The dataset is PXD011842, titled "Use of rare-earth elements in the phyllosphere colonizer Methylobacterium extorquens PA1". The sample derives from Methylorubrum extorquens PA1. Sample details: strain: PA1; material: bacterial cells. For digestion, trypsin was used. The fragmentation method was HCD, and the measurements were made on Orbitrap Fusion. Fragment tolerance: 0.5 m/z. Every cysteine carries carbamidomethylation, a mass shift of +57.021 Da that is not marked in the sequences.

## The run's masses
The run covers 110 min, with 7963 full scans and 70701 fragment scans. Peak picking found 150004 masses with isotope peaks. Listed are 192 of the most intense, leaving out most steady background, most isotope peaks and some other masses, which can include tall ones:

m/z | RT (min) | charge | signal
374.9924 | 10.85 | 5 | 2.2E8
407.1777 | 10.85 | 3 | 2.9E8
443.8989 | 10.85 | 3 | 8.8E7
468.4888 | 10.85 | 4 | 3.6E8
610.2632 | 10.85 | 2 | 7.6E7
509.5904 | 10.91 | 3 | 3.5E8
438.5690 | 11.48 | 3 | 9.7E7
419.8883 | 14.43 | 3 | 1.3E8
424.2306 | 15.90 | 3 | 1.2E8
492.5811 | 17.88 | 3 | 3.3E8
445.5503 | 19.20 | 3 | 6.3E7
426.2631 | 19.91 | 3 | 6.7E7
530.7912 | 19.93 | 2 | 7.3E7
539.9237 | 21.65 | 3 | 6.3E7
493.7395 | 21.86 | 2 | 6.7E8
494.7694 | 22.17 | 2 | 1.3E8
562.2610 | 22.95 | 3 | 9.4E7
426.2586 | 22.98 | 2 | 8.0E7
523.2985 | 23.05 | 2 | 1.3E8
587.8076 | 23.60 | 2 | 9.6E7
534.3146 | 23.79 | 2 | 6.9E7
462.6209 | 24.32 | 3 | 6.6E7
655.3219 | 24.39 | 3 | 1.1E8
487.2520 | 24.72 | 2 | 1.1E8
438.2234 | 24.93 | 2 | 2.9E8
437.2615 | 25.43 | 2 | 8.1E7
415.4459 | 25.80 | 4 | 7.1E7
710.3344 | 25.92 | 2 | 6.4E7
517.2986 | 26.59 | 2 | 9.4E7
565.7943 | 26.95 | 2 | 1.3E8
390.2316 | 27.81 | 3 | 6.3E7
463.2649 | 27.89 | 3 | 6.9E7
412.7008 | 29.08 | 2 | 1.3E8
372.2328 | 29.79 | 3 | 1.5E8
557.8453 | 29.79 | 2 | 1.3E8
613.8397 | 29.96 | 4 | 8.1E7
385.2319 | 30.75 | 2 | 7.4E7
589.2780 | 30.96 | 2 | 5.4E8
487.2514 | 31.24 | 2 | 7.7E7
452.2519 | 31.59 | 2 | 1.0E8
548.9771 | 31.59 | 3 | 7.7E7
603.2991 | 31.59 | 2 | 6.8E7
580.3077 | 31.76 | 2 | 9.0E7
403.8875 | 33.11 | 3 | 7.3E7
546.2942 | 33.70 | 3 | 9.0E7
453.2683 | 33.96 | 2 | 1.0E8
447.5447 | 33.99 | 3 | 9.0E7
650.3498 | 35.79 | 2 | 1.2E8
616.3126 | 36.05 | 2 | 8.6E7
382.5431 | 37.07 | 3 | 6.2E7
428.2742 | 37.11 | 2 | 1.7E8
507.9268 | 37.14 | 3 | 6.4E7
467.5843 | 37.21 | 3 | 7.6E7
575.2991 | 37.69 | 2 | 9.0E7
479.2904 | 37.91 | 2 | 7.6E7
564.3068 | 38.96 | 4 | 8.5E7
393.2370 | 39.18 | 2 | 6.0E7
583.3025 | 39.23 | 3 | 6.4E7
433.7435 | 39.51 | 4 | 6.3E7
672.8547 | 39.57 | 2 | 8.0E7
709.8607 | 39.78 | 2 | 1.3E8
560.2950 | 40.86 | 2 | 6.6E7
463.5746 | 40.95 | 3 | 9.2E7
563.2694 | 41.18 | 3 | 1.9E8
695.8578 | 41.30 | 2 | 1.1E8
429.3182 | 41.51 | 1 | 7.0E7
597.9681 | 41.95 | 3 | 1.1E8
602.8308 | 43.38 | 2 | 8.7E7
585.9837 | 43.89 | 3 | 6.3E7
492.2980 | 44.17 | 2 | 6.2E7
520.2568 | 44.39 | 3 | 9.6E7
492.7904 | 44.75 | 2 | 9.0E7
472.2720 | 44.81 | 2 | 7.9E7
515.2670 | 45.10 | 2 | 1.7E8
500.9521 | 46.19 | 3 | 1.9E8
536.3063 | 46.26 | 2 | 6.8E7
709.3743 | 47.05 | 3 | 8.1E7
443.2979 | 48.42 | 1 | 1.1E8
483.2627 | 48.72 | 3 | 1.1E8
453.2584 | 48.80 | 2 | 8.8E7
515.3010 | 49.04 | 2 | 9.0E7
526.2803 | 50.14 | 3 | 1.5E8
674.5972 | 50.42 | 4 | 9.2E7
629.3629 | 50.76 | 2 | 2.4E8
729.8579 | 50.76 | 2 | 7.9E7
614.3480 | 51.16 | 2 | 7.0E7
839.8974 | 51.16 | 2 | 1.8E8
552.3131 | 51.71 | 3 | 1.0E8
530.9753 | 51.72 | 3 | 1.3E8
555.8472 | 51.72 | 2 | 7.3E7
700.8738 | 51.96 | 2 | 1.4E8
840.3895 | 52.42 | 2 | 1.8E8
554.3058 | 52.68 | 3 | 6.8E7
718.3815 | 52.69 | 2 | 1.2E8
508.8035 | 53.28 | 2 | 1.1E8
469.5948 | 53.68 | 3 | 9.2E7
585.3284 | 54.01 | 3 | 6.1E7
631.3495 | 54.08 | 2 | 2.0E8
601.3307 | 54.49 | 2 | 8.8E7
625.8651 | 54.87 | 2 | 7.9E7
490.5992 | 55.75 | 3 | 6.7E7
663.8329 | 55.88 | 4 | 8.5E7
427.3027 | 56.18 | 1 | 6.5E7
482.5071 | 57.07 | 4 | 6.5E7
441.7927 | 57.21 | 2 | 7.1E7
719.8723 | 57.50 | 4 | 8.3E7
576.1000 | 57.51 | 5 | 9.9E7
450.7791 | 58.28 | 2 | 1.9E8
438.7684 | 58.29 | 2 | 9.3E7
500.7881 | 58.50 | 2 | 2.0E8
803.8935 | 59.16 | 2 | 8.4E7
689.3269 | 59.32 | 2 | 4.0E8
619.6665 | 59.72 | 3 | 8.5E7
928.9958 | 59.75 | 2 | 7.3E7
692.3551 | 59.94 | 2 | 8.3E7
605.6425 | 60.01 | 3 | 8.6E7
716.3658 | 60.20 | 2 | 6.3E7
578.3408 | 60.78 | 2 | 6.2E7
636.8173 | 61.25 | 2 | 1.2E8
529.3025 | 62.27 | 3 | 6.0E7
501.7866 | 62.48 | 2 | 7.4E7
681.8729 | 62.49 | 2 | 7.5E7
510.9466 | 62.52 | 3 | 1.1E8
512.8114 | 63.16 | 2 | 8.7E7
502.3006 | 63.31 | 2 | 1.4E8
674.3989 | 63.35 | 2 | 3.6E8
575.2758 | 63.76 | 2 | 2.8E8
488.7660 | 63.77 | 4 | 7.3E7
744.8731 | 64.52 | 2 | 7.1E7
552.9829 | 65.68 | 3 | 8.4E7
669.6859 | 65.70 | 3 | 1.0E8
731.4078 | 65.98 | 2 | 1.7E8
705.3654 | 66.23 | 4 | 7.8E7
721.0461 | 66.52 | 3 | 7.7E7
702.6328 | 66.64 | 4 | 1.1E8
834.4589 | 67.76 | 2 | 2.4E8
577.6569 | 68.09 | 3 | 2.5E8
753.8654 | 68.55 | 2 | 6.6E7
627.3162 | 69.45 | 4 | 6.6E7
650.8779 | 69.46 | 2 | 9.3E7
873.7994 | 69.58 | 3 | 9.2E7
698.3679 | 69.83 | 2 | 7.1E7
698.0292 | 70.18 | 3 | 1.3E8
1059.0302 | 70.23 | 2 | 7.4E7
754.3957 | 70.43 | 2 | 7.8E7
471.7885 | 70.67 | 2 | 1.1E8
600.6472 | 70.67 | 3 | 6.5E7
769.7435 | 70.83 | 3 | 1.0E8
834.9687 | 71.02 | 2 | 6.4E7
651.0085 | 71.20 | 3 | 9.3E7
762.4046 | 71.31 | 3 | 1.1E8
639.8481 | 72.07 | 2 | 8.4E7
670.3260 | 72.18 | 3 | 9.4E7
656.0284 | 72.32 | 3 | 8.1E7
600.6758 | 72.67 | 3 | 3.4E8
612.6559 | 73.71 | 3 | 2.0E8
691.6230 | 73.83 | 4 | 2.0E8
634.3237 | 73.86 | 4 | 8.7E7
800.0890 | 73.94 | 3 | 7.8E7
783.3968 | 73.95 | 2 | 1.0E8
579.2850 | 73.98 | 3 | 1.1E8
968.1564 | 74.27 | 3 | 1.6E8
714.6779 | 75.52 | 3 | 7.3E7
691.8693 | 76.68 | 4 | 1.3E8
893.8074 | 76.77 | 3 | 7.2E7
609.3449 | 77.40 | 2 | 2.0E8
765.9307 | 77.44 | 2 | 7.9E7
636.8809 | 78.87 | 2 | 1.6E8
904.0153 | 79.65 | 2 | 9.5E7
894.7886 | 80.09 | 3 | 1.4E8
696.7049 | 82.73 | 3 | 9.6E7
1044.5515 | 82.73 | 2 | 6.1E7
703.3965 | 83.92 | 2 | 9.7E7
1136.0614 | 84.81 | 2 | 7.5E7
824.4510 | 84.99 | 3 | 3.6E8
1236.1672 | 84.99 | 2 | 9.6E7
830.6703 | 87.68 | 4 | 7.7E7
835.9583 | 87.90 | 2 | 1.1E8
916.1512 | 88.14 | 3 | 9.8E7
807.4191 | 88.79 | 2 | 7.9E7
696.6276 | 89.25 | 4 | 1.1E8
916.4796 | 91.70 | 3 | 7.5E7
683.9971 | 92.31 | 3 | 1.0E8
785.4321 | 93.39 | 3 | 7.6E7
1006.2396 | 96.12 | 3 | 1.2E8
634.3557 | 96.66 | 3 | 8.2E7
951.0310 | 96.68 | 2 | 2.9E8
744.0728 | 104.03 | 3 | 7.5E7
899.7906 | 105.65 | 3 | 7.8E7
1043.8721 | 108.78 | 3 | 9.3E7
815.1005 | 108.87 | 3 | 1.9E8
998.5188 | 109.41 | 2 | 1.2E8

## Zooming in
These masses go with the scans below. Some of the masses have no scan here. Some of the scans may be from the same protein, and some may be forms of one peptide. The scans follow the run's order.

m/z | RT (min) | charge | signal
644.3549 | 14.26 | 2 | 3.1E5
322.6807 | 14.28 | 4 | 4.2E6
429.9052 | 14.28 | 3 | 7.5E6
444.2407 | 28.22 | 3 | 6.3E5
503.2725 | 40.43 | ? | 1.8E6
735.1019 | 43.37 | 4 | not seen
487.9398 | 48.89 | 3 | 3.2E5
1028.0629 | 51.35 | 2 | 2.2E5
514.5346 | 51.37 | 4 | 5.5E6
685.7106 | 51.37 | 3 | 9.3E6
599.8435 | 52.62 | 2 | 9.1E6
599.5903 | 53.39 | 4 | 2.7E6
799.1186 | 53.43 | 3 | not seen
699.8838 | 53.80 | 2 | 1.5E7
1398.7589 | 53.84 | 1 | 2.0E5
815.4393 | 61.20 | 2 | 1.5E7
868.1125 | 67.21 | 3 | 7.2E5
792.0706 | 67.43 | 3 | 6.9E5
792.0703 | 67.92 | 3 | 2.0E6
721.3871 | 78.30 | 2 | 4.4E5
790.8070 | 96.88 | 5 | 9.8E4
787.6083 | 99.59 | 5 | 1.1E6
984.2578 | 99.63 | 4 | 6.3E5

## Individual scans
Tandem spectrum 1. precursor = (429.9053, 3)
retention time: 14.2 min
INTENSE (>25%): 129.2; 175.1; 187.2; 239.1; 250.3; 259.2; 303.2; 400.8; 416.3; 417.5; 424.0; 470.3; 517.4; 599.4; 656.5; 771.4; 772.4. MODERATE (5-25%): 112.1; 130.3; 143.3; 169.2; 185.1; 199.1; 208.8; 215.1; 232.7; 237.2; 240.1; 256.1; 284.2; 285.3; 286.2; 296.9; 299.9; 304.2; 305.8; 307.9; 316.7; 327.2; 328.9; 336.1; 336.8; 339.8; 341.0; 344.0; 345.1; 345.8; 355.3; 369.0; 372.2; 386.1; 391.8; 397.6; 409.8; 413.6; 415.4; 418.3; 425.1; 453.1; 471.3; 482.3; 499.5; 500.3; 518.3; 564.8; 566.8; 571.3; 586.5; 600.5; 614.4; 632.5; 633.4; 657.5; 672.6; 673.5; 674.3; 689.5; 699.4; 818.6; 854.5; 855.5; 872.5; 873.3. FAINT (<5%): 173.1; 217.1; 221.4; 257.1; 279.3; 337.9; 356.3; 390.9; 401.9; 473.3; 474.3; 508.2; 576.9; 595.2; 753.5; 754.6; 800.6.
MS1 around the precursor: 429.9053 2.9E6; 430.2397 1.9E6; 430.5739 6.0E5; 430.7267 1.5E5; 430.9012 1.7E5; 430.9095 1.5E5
Interpreted peaks: 175.1 is y1 +R | 303.2 is y2 +K | 416.3 is y3 +I | 208.8 is y3++ | 517.4 is y4 +T | 259.2 is y4++ | 632.5 is y5 +D | 316.7 is y5++ | 689.5 is y6 +G | 409.8 is y7++ +E | 256.1 is b2 +VR | 355.3 is b3 +V | 470.3 is b4 +D | 599.4 is b5 +E | 656.5 is b6 +G | 771.4 is b7 +D | 872.5 is b8 +T | 286.2 is y2-NH3 | 500.3 is y4-NH3 | 614.4 is y5-H2O | 239.1 is b2-NH3 | 327.2 is a3 | 345.1 is y6++ or y9+++ | 424.0 is precursor-H2O+++ | 471.3 is b4 isotope | 518.3 is y4 isotope | 600.5 is b5 isotope | 657.5 is b6 isotope | 772.4 is b7 isotope | 873.3 is b8 isotope
Putative peptide: VRVDEGDTIKR (confidence 0.99)
From: DNA-directed RNA polymerase subunit beta' (rpoC, A9W8N9, Methylorubrum extorquens)

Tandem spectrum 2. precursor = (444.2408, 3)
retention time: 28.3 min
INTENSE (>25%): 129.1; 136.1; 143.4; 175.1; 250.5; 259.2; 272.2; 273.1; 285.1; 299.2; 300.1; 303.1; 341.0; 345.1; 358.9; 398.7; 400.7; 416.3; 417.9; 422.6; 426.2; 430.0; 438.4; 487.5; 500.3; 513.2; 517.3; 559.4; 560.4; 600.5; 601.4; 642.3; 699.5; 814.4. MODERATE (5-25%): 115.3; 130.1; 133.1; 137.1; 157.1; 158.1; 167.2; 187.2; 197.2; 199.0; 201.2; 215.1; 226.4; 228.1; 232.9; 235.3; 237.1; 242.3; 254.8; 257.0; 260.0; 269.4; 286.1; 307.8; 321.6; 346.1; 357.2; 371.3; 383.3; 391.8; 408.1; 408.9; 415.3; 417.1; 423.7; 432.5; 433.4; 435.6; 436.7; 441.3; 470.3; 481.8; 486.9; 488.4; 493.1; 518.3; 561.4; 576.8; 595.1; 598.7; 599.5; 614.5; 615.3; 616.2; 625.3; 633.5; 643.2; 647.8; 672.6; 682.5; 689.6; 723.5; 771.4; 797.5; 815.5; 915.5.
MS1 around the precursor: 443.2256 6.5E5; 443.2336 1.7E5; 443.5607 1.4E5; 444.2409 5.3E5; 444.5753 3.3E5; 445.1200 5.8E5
Interpreted peaks: 175.1 is y1 +R | 303.1 is y2 +K | 416.3 is y3 +I | 517.3 is y4 +T | 259.2 is y4++ | 595.1 is y10++ | 299.2 is b2 +[Carbamyl]-VR | 513.2 is b4 +VD | 642.3 is b5 +E | 321.6 is b5++ | 814.4 is b7 +GD | 157.1 is y1-H2O | 158.1 is y1-NH3 | 500.3 is y4-NH3 | 345.1 is y6++ or y9+++ | 438.4 is precursor-H2O+++ | 417.1 is y3 isotope | 518.3 is y4 isotope | 815.5 is b7 isotope
Putative peptide: [Carbamyl]-VRVDEGDTIKR (confidence 0.40) or another sequence or form (confidence 0.60)
From: DNA-directed RNA polymerase subunit beta' (rpoC, A9W8N9, Methylorubrum extorquens), if the peptide is right

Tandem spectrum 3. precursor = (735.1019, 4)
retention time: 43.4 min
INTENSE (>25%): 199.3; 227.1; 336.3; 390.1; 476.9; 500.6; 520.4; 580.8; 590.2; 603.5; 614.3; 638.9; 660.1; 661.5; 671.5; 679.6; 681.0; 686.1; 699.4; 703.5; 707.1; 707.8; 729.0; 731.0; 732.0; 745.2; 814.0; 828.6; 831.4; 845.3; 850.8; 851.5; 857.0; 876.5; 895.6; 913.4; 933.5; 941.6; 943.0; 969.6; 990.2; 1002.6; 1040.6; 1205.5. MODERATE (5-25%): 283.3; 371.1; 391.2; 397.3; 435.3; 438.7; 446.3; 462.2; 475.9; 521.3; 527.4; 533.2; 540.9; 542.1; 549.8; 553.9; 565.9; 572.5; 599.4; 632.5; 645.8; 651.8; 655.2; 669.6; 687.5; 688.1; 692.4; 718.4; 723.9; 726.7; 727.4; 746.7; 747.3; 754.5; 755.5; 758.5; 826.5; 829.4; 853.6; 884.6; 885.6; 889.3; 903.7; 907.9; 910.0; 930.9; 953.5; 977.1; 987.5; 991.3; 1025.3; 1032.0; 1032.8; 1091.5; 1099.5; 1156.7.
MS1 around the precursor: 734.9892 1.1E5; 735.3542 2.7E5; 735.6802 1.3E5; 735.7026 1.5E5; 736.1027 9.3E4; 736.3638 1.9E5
Interpreted peaks: 390.1 is y4 | 527.4 is y5 +H | 614.3 is y6 +S | 745.2 is y7 +M | 876.5 is y8 +M | 520.4 is y9++ +Y | 814.0 is y22+++ | 913.4 is y25+++ +AVQ | 371.1 is b4 | 679.6 is b13++
Putative peptide: ISAVQKDEN[Deamidated]GADKQVNSIYMMSHSGAR (confidence 0.60) or ISAVQKDENGADKQVN[Deamidated]SIYMMSHSGAR (confidence 0.20) or ISAVQKDENGADKQ[Deamidated]VNSIYMMSHSGAR (confidence 0.10)
The doubt is over which residue is modified.
From: DNA-directed RNA polymerase subunit beta' (rpoC, A9W8N9, Methylorubrum extorquens)

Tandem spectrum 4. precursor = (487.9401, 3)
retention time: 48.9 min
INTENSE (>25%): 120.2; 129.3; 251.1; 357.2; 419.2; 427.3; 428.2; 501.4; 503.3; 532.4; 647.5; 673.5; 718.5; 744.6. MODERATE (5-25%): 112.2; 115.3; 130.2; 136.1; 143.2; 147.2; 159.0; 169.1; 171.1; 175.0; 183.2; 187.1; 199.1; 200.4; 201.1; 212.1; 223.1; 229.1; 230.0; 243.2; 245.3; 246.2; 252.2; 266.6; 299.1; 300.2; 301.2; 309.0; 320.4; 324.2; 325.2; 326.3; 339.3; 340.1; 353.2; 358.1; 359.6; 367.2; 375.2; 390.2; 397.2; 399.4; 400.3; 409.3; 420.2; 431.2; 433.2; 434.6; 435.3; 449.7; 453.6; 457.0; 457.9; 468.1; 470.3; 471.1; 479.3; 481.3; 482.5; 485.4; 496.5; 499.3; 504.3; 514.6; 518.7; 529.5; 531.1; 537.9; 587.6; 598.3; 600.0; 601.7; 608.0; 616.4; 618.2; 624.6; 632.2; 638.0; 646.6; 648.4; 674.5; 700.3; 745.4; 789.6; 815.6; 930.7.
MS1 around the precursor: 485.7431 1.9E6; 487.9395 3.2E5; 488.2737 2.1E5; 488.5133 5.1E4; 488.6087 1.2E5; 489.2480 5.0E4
Interpreted peaks: 147.2 is y1 +K | 246.2 is y2 +V | 375.2 is y3 +E | 503.3 is y4 +Q | 616.4 is y5 +I | 309.0 is y5++ | 673.5 is y6 +G | 744.6 is y7 +A | 815.6 is y8 +A | 251.1 is b2 +HL | 419.2 is b4 +PA | 532.4 is b5 +I | 647.5 is b6 +N[Deamidated] | 324.2 is b6++ | 718.5 is b7 +A | 789.6 is b8 +A | 600.0 is b12-H2O++ | 320.4 is a3 | 420.2 is b4 isotope | 504.3 is y4 isotope | 648.4 is b6 isotope | 674.5 is y6 isotope | 745.4 is y7 isotope
Putative peptide: HLPAIN[Deamidated]AAGIQEVK (confidence 0.99)
From: DNA-directed RNA polymerase subunit beta' (rpoC, A9W8N9, Methylorubrum extorquens)

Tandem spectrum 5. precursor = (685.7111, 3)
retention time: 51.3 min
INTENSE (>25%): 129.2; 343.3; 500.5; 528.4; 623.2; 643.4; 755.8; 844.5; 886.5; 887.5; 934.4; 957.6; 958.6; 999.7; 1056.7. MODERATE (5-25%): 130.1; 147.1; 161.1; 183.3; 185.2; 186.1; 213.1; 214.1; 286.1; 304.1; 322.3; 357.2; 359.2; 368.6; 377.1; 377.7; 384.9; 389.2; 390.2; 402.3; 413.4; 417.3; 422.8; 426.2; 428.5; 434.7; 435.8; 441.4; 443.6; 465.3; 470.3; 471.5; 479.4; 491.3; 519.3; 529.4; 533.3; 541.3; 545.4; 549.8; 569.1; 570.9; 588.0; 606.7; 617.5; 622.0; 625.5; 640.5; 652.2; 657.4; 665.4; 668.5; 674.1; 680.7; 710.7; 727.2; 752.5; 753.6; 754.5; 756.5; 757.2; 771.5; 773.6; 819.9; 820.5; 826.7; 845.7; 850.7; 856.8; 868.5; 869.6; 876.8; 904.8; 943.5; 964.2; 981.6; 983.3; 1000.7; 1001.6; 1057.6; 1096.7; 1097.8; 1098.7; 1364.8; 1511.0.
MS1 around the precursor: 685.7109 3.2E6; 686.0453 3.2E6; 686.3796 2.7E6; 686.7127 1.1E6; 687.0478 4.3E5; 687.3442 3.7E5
Interpreted peaks: 147.1 is y1 +K | 343.3 is y3 +PV | 471.5 is y4 +K | 528.4 is y5 +G | 771.5 is y7 +QD | 886.5 is y8 +D | 999.7 is y9 +L | 500.5 is y9++ | 1098.7 is y10 +V | 549.8 is y10++ | 606.7 is y11++ +L | 1511.0 is y14 +PAM | 755.8 is y14++ | 819.9 is y15++ +K | 876.8 is y16++ +L | 934.4 is y17++ +D | 623.2 is y17+++ | 652.2 is y18+++ +S | 304.1 is b3 +TSD | 417.3 is b4 +L | 545.4 is b5 +K | 357.2 is b7++ +PA | 844.5 is b8 +M | 422.8 is b8++ | 957.6 is b9 +L | 479.4 is b9++ | 1056.7 is b10 +V | 129.2 is y1-H2O | 753.6 is y7-H2O | 754.5 is y7-NH3 | 868.5 is y8-H2O | 981.6 is y9-H2O | 491.3 is y9-H2O++ | 286.1 is b3-H2O | 470.3 is b9-H2O++ | 161.1 is a2 | 529.4 is y5 isotope | 845.7 is b8 isotope | 887.5 is y8 isotope | 958.6 is b9 isotope | 1000.7 is y9 isotope | 1057.6 is b10 isotope
Putative peptide: TSDLKPAMLVLDQDGKPVK (confidence 0.99)
From: DNA-directed RNA polymerase subunit beta' (rpoC, A9W8N9, Methylorubrum extorquens)

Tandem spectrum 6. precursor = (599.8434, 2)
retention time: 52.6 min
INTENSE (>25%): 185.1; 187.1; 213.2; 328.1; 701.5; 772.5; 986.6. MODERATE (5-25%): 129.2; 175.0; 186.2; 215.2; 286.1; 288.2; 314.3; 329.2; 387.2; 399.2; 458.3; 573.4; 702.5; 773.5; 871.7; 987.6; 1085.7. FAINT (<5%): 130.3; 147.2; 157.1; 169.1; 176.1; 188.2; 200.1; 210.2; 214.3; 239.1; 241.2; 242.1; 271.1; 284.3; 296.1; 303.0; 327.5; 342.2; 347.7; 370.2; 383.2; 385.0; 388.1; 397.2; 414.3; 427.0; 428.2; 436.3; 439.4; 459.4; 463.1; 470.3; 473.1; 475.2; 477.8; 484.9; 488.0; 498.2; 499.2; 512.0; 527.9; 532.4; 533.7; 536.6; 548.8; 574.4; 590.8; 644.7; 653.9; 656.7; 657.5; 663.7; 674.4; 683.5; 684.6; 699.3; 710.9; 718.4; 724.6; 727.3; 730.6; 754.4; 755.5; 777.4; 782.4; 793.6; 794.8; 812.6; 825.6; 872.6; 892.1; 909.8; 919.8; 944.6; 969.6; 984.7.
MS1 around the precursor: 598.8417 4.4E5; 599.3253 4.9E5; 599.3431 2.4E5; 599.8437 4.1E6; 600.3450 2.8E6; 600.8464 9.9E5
Interpreted peaks: 175.0 is y1 +R | 288.2 is y2 +I | 387.2 is y3 +V | 458.3 is y4 +A | 573.4 is y5 +D | 701.5 is y6 +Q | 772.5 is y7 +A | 871.7 is y8 +V | 436.3 is y8++ | 986.6 is y9 +D | 1085.7 is y10 +V | 213.2 is b2 +LV | 328.1 is b3 +D | 812.6 is b8 | 683.5 is y6-H2O | 755.5 is y7-NH3 | 969.6 is y9-NH3 | 185.1 is a2 | 399.2 is a4 | 388.1 is y3 isotope | 459.4 is y4 isotope | 574.4 is y5 isotope | 702.5 is y6 isotope | 773.5 is y7 isotope | 872.6 is y8 isotope | 987.6 is y9 isotope
Putative peptide: LVDVAQDAVIR (confidence 0.99)
From: DNA-directed RNA polymerase subunit beta' (rpoC, A9W8N9, Methylorubrum extorquens)

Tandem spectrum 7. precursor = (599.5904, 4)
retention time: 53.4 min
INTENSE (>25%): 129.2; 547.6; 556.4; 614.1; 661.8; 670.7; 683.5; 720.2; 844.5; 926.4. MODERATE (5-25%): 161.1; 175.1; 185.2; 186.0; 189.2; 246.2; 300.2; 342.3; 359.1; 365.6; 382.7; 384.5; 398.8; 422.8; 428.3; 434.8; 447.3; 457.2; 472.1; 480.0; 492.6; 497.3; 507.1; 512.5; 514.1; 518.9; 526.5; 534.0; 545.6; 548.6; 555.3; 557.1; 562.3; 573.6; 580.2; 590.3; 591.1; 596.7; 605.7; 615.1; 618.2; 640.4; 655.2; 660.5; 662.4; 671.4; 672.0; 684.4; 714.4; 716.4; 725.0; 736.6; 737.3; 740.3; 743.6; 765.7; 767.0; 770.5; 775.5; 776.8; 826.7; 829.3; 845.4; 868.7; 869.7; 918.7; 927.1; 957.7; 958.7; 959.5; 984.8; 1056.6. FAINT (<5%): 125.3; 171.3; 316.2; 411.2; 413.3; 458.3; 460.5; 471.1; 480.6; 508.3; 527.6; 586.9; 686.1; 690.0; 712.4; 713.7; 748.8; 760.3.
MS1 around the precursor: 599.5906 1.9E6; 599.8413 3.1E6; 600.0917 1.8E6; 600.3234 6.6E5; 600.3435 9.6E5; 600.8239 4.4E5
Relative to scan 5, this peptide measures about 340.22 Da heavier. The peaks in common include that scan's b8, b8++, b9 and b10. Moved by the same mass, divided by the ion's charge: scan 5's y3 to 683.5 (y6 here), y5 to 868.7 (y8 here), y9++ to 670.7 (y12++ here), y10++ to 720.2 (y13++ here), y11++ to 776.8 (y14++ here).
Interpreted peaks: 175.1 is y1 +R | 246.2 is y2 +A | 683.5 is y6 | 868.7 is y8 +GK | 434.8 is y8++ | 556.4 is y10++ +QD | 614.1 is y11++ +D | 670.7 is y12++ +L | 447.3 is y12+++ | 720.2 is y13++ +V | 776.8 is y14++ +L | 926.4 is y17++ +PAM | 736.6 is y20+++ +DLK | 765.7 is y21+++ +S | 189.2 is b2 +TS | 844.5 is b8 | 422.8 is b8++ | 957.7 is b9 +L | 1056.6 is b10 +V | 161.1 is a2 | 684.4 is y6 isotope | 845.4 is b8 isotope | 869.7 is y8 isotope | 958.7 is b9 isotope
Putative peptide: TSDLKPAMLVLDQDGKPVKLAR (confidence 0.99)
From: DNA-directed RNA polymerase subunit beta' (rpoC, A9W8N9, Methylorubrum extorquens)

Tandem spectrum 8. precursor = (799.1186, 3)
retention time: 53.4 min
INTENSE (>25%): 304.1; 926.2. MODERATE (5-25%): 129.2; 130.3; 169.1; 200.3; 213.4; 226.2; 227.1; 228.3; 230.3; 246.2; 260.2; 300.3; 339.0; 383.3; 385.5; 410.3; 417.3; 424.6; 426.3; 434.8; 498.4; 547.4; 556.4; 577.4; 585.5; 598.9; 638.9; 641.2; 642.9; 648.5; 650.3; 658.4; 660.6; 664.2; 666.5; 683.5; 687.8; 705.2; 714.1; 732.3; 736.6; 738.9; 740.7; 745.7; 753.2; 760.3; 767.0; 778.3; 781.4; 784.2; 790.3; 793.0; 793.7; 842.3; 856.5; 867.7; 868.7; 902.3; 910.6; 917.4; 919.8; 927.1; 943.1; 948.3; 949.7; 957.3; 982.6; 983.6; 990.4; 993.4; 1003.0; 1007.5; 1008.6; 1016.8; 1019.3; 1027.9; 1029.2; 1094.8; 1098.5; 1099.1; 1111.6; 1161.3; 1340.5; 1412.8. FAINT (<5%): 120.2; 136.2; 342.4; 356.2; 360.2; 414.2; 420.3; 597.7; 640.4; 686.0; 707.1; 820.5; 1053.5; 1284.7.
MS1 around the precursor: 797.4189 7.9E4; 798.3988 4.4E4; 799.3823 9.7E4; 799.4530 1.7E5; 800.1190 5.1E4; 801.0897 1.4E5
Same neutral mass as scan 7, at another charge and at about the same time. Recurring here: scan 7's y2, y6, y8++, y17++ and y20+++.
Interpreted peaks: 246.2 is y2 +AR | 683.5 is y6 | 434.8 is y8++ +GK | 983.6 is y9 +D | 842.3 is y15++ | 926.2 is y17++ +PA | 990.4 is y18++ +K | 660.6 is y18+++ | 736.6 is y20+++ +DL | 304.1 is b3 +TSD | 417.3 is b4 +L | 1284.7 is b12 | 642.9 is b12++ | 1412.8 is b13 +Q | 707.1 is b13++ | 793.0 is b15++ +DG | 868.7 is y16-H2O++ or y8 | 1111.6 is y10 or b21++
Putative peptide: TSDLKPAMLVLDQDGKPVKLAR (confidence 0.99)
From: DNA-directed RNA polymerase subunit beta' (rpoC, A9W8N9, Methylorubrum extorquens)

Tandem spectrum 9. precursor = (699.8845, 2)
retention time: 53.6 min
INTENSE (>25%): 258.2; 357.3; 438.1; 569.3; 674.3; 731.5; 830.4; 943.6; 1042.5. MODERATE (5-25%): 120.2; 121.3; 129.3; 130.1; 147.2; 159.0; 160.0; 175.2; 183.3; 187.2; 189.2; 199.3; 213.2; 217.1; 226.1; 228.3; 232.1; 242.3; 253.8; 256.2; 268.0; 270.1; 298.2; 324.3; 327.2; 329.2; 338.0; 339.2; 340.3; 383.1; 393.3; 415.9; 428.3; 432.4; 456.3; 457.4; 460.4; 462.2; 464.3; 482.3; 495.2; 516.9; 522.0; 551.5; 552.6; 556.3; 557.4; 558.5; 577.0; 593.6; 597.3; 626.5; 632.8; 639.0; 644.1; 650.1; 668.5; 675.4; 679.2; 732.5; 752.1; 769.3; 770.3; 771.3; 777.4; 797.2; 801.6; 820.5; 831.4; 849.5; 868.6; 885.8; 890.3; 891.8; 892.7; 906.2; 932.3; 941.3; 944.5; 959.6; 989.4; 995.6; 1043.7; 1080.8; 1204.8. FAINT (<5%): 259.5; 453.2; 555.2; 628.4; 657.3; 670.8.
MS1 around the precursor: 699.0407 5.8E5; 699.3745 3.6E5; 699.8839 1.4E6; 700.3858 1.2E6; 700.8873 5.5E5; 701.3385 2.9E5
Interpreted peaks: 175.2 is y1 +R | 462.2 is y4 +GTE | 674.3 is y6 +PD | 731.5 is y7 +G | 830.4 is y8 +V | 943.6 is y9 +I | 1042.5 is y10 +V | 187.2 is b2 +SV | 258.2 is b3 +A | 357.3 is b4 +V | 456.3 is b5 +V | 569.3 is b6 +I | 668.5 is b7 +V | 657.3 is y6-NH3 | 339.2 is b4-H2O | 438.1 is b5-H2O | 551.5 is b6-H2O | 159.0 is a2 | 329.2 is a4 | 428.3 is a5 | 457.4 is b5 isotope | 732.5 is y7 isotope | 831.4 is y8 isotope | 944.5 is y9 isotope | 1043.7 is y10 isotope
Putative peptide: SVAVVIVGPDGTER (confidence 0.99)
From: DNA-directed RNA polymerase subunit beta' (rpoC, A9W8N9, Methylorubrum extorquens)

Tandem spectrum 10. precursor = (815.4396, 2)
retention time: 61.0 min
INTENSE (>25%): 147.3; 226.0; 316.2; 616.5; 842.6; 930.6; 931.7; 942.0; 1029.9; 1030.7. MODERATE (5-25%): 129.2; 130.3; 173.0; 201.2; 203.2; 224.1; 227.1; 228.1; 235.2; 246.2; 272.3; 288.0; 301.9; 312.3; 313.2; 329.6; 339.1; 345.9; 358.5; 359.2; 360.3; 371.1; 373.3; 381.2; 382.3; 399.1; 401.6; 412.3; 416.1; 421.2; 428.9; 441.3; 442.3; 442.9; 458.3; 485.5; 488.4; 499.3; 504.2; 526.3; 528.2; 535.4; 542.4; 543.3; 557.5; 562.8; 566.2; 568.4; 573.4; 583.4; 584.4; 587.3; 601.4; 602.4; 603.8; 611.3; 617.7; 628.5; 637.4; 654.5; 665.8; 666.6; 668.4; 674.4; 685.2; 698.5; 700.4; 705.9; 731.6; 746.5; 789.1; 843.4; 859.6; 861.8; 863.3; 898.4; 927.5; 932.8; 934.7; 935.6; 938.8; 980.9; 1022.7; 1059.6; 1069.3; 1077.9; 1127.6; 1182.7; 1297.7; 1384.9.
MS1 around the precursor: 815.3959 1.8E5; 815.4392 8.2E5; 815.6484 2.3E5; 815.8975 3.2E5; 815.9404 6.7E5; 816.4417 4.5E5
Interpreted peaks: 147.3 is y1 +K | 246.2 is y2 +V | 359.2 is y3 +I | 616.5 is y6 +GTV | 731.6 is y7 +D | 859.6 is y8 +Q | 930.6 is y9 +A | 1029.9 is y10 +V | 373.3 is b4 | 488.4 is b5 +D | 601.4 is b6 +L | 700.4 is b7 +V | 1384.9 is b14 | 129.2 is y1-H2O | 542.4 is y5-NH3 | 583.4 is b6-H2O | 573.4 is a6 | 602.4 is b6 isotope | 617.7 is y6 isotope | 931.7 is y9 isotope
Putative peptide: ATAEDLVAQDGTVIVK (confidence 0.99)
From: DNA-directed RNA polymerase subunit beta' (rpoC, A9W8N9, Methylorubrum extorquens)

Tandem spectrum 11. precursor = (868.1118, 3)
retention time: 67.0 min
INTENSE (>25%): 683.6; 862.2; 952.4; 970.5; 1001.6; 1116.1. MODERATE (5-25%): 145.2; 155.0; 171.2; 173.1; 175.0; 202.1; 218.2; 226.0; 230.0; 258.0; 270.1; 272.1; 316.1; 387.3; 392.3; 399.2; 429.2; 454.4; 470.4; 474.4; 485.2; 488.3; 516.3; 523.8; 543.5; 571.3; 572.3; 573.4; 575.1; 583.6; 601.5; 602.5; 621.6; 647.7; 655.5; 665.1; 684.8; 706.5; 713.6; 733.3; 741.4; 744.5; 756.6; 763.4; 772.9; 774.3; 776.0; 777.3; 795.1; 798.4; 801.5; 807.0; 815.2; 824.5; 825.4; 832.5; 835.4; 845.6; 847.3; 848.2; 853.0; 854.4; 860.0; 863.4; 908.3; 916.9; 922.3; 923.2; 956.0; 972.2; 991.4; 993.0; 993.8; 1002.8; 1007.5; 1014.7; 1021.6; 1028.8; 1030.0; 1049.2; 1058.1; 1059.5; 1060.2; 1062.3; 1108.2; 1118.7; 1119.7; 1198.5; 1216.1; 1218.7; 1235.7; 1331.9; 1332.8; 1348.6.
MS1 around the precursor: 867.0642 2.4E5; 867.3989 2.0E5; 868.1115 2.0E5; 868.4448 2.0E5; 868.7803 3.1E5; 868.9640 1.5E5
Relative to scan 10, the neutral mass is about 972.45 Da heavier. Recurring here: that scan's b5 and b6. Shifted by that mass: that scan's y1 to 1119.7 (y9 here), y2 to 1218.7 (y10 here), y3 to 1331.9 (y11 here).
Interpreted peaks: 991.4 is y8 | 1119.7 is y9 +K | 1218.7 is y10 +V | 1331.9 is y11 +I | 795.1 is y14++ +GTV | 916.9 is y16++ +QD | 952.4 is y17++ +A | 1001.6 is y18++ +V | 1058.1 is y19++ +L | 744.5 is y20+++ +D | 1216.1 is y22++ +AE | 173.1 is b2 +AT | 488.3 is b5 +AED | 601.5 is b6 +L | 1014.7 is b10 | 1049.2 is y19-H2O++ | 470.4 is b5-H2O | 145.2 is a2 | 862.2 is precursor-H2O+++ | 1332.8 is y11 isotope
Putative peptide: ATAEDLVAQDGTVIVKTNETIEER (confidence 0.99)
From: DNA-directed RNA polymerase subunit beta' (rpoC, A9W8N9, Methylorubrum extorquens)

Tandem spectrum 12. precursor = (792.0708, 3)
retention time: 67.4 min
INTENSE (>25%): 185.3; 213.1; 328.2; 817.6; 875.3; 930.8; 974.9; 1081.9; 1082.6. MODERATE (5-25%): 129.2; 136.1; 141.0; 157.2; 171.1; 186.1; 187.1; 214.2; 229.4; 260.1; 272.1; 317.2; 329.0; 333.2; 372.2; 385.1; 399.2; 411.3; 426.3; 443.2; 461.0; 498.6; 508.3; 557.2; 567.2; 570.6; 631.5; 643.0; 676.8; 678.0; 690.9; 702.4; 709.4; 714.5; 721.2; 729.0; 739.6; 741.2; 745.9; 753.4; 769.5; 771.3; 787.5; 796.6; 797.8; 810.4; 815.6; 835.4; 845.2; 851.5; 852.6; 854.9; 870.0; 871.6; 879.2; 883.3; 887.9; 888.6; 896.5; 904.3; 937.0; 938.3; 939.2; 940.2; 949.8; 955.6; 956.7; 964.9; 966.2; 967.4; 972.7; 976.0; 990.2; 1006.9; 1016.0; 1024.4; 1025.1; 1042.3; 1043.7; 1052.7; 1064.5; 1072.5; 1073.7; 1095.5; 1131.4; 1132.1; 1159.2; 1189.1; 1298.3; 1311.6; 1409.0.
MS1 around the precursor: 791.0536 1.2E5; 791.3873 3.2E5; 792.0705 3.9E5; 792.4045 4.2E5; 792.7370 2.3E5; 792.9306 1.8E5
Interpreted peaks: 260.1 is y2 +IK | 317.2 is y3 +G | 426.3 is y8++ | 966.2 is y9 +D | 817.6 is y15++ | 875.3 is y16++ +D | 939.2 is y17++ +Q | 974.9 is y18++ +A | 1081.9 is y20++ +DV | 1131.4 is y21++ +V | 213.1 is b2 +LV | 328.2 is b3 +D | 741.2 is b7 | 1024.4 is b10 +AVI | 753.4 is b14-H2O++ | 185.3 is a2 | 399.2 is a4 | 883.3 is a9 | 967.4 is y9 isotope
Putative peptide: LVDVAQDAVIREVDCGTTN[Deamidated]GIK (confidence 0.95)
From: DNA-directed RNA polymerase subunit beta' (rpoC, A9W8N9, Methylorubrum extorquens)

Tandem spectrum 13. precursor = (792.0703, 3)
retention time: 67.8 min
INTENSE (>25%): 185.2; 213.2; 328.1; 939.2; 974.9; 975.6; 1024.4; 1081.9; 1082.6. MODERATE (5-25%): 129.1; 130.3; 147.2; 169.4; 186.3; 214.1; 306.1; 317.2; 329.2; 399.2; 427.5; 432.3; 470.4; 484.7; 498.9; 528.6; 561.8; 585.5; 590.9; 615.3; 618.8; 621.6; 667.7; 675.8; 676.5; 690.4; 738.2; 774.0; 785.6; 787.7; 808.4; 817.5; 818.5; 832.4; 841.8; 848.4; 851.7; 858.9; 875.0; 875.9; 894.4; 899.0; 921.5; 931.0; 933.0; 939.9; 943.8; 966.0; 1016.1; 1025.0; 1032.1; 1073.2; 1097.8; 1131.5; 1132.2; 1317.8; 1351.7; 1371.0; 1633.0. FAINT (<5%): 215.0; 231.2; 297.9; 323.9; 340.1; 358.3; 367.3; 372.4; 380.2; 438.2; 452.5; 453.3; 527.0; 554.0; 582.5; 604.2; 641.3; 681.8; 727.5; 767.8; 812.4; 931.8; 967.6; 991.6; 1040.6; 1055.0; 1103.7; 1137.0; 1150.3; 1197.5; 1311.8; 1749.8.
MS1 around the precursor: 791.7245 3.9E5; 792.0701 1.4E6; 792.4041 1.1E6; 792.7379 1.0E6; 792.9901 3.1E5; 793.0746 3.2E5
Same precursor as scan 12 and at about the same time. The peaks in common include that scan's b2, b3, y3, y15++, y16++, y17++, y18++ and y20++.
Interpreted peaks: 147.2 is y1 +K | 317.2 is y3 +GI | 432.3 is y4 +N[Deamidated] | 675.8 is y12++ | 817.5 is y15++ +AVI | 875.0 is y16++ +D | 939.2 is y17++ +Q | 974.9 is y18++ +A | 1081.9 is y20++ +DV | 213.2 is b2 +LV | 328.1 is b3 +D | 427.5 is b4 +V | 812.4 is b8 | 590.9 is b11++ +VIR | 921.5 is b17++ | 129.1 is y1-H2O | 185.2 is a2 | 399.2 is a4 | 1024.4 is y19++ or b10
Putative peptide: LVDVAQDAVIREVDCGTTN[Deamidated]GIK (confidence 0.95)
From: DNA-directed RNA polymerase subunit beta' (rpoC, A9W8N9, Methylorubrum extorquens)

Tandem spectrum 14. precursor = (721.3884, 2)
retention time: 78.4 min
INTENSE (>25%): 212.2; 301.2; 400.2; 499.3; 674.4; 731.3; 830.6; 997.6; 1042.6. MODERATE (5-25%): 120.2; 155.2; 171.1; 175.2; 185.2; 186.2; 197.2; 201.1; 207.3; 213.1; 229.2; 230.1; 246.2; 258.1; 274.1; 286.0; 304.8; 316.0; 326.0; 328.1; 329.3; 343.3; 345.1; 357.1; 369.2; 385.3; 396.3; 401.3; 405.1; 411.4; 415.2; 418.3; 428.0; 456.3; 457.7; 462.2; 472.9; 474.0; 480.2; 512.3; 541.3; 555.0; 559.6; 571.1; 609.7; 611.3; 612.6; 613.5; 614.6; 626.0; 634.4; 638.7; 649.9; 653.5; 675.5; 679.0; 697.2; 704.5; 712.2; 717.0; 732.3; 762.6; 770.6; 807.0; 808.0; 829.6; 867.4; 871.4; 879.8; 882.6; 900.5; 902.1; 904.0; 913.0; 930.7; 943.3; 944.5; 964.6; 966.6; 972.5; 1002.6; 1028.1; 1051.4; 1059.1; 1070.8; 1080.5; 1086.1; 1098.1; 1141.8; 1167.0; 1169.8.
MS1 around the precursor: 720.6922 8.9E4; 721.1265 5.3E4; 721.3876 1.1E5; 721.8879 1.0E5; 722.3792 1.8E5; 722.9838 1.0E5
Relative to scan 9, this peptide measures about 43.01 Da heavier. Shared peaks include that scan's y1, y4, y6, y7, y8 and y10. Shifted by that mass: that scan's b2 to 230.1, b3 to 301.2, b4 to 400.2, b5 to 499.3.
Interpreted peaks: 175.2 is y1 +R | 462.2 is y4 +GTE | 674.4 is y6 +PD | 731.3 is y7 +G | 830.6 is y8 +V | 1042.6 is y10 +VI | 230.1 is b2 +[Carbamyl]-SV | 301.2 is b3 +A | 400.2 is b4 +V | 499.3 is b5 +V | 212.2 is b2-H2O | 401.3 is b4 isotope | 675.5 is y6 isotope | 732.3 is y7 isotope
Putative peptide: [Carbamyl]-SVAVVIVGPDGTER (confidence 0.90)
From: DNA-directed RNA polymerase subunit beta' (rpoC, A9W8N9, Methylorubrum extorquens)

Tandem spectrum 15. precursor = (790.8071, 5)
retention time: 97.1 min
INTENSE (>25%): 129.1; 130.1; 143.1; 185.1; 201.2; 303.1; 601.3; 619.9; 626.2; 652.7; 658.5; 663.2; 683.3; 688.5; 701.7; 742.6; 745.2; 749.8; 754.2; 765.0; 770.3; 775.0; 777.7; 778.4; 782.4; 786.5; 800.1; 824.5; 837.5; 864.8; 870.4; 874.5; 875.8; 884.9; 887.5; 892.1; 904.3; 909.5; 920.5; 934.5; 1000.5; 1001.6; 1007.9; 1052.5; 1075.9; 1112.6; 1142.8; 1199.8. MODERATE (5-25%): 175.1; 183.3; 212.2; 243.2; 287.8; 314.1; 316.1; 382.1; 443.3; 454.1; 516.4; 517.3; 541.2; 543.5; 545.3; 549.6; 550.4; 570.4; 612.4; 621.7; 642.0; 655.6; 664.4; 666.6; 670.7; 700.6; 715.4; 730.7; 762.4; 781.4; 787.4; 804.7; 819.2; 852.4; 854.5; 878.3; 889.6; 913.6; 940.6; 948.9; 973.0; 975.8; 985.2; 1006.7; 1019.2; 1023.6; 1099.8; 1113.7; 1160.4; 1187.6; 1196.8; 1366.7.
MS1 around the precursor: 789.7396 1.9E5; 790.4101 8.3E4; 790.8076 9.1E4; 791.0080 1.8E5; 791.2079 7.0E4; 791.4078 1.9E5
Interpreted peaks: 175.1 is y1 +R | 303.1 is y3 +GA | 541.2 is y5 +TH | 742.6 is y7 +NS | 889.6 is y8 +F | 1052.5 is y9 +Y | 1142.8 is y20++ | 762.4 is y20+++ | 800.1 is y21+++ +I | 887.5 is b9 | 1000.5 is b10 +I | 777.7 is b15++ | 934.5 is b18++ +ISN | 1007.9 is b19++ +F | 143.1 is a2 | 1001.6 is b10 isotope
Putative peptide: GLM[Oxidation]AKPSGEIIETPIISNFKEGLDVLEYFNSTHGAR (confidence 0.99)
From: DNA-directed RNA polymerase subunit beta' (rpoC, A9W8N9, Methylorubrum extorquens)

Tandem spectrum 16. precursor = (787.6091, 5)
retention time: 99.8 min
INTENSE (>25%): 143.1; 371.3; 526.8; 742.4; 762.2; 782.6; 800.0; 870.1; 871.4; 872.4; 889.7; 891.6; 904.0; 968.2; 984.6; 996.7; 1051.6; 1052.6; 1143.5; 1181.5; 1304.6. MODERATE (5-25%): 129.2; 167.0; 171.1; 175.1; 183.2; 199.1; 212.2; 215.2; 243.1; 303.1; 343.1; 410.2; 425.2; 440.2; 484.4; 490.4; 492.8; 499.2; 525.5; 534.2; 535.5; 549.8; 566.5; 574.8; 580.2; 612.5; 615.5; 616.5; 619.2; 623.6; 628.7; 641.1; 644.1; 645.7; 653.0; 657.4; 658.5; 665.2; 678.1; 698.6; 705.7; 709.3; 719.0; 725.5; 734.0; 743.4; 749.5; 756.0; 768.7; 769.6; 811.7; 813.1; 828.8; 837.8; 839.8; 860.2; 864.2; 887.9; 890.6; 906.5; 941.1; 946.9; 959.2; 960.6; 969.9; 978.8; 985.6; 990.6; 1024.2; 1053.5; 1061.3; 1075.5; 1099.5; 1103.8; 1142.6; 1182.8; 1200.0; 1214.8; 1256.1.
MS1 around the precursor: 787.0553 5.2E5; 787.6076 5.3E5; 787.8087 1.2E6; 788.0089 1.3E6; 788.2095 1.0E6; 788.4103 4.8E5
Compared with scan 15, this peptide measures about 15.99 Da lighter. The peaks in common include scan 15's y1, y3, y20++, y20+++ and y21+++. Shifted by that mass, divided by the ion's charge: scan 15's b9 to 871.4, b10 to 984.6, b15++ to 769.6.
Interpreted peaks: 175.1 is y1 +R | 303.1 is y3 +GA | 440.2 is y4 +H | 526.8 is y9++ | 1181.5 is y10 +E | 1099.5 is y19++ | 1142.6 is y20++ +S | 762.2 is y20+++ | 800.0 is y21+++ +I | 1304.6 is y23++ +PI | 171.1 is b2 +GL | 871.4 is b9 | 984.6 is b10 +I | 492.8 is b10++ | 769.6 is b15++ | 143.1 is a2 | 657.4 is a7 | 742.4 is y7 or b8 | 985.6 is b10 isotope
Putative peptide: GLMAKPSGEIIETPIISNFKEGLDVLEYFNSTHGAR (confidence 0.99)
From: DNA-directed RNA polymerase subunit beta' (rpoC, A9W8N9, Methylorubrum extorquens)

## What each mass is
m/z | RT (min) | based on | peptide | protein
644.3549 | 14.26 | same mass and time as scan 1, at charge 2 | VRVDEGDTIKR | rpoC
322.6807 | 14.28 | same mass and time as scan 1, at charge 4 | VRVDEGDTIKR | rpoC
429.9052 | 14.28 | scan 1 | VRVDEGDTIKR | rpoC
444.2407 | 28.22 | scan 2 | [Carbamyl]-VRVDEGDTIKR (only a guess) | rpoC, if the peptide is right
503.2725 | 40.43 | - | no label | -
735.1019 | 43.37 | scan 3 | ISAVQKDEN[Deamidated]GADKQVNSIYMMSHSGAR (site uncertain) | rpoC
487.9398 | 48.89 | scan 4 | HLPAIN[Deamidated]AAGIQEVK | rpoC
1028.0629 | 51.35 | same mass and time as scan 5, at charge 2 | TSDLKPAMLVLDQDGKPVK | rpoC
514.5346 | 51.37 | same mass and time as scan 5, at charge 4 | TSDLKPAMLVLDQDGKPVK | rpoC
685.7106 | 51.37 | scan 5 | TSDLKPAMLVLDQDGKPVK | rpoC
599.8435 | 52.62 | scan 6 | LVDVAQDAVIR | rpoC
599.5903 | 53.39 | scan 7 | TSDLKPAMLVLDQDGKPVKLAR | rpoC
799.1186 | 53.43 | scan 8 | TSDLKPAMLVLDQDGKPVKLAR | rpoC
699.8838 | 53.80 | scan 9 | SVAVVIVGPDGTER | rpoC
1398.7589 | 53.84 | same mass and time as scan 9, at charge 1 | SVAVVIVGPDGTER | rpoC
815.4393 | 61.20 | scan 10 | ATAEDLVAQDGTVIVK | rpoC
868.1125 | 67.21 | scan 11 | ATAEDLVAQDGTVIVKTNETIEER | rpoC
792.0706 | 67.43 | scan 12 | LVDVAQDAVIREVDCGTTN[Deamidated]GIK | rpoC
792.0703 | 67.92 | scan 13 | LVDVAQDAVIREVDCGTTN[Deamidated]GIK | rpoC
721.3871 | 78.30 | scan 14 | [Carbamyl]-SVAVVIVGPDGTER | rpoC
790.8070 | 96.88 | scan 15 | GLM[Oxidation]AKPSGEIIETPIISNFKEGLDVLEYFNSTHGAR | rpoC
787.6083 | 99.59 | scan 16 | GLMAKPSGEIIETPIISNFKEGLDVLEYFNSTHGAR | rpoC
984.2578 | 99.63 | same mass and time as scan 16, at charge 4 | GLMAKPSGEIIETPIISNFKEGLDVLEYFNSTHGAR | rpoC

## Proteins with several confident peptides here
- Scans 1, 3, 4, 5, 6, 7, 8, 9, 10, 11, 12, 13, 14, 15 and 16: 11 peptides of DNA-directed RNA polymerase subunit beta' (rpoC, A9W8N9, Methylorubrum extorquens). These scans cover residues 711-737, 751-786, 806-827, 849-886, 983-996, 1007-1017 and 1074-1095 of its 1405 residues. Scan 2 may belong here too.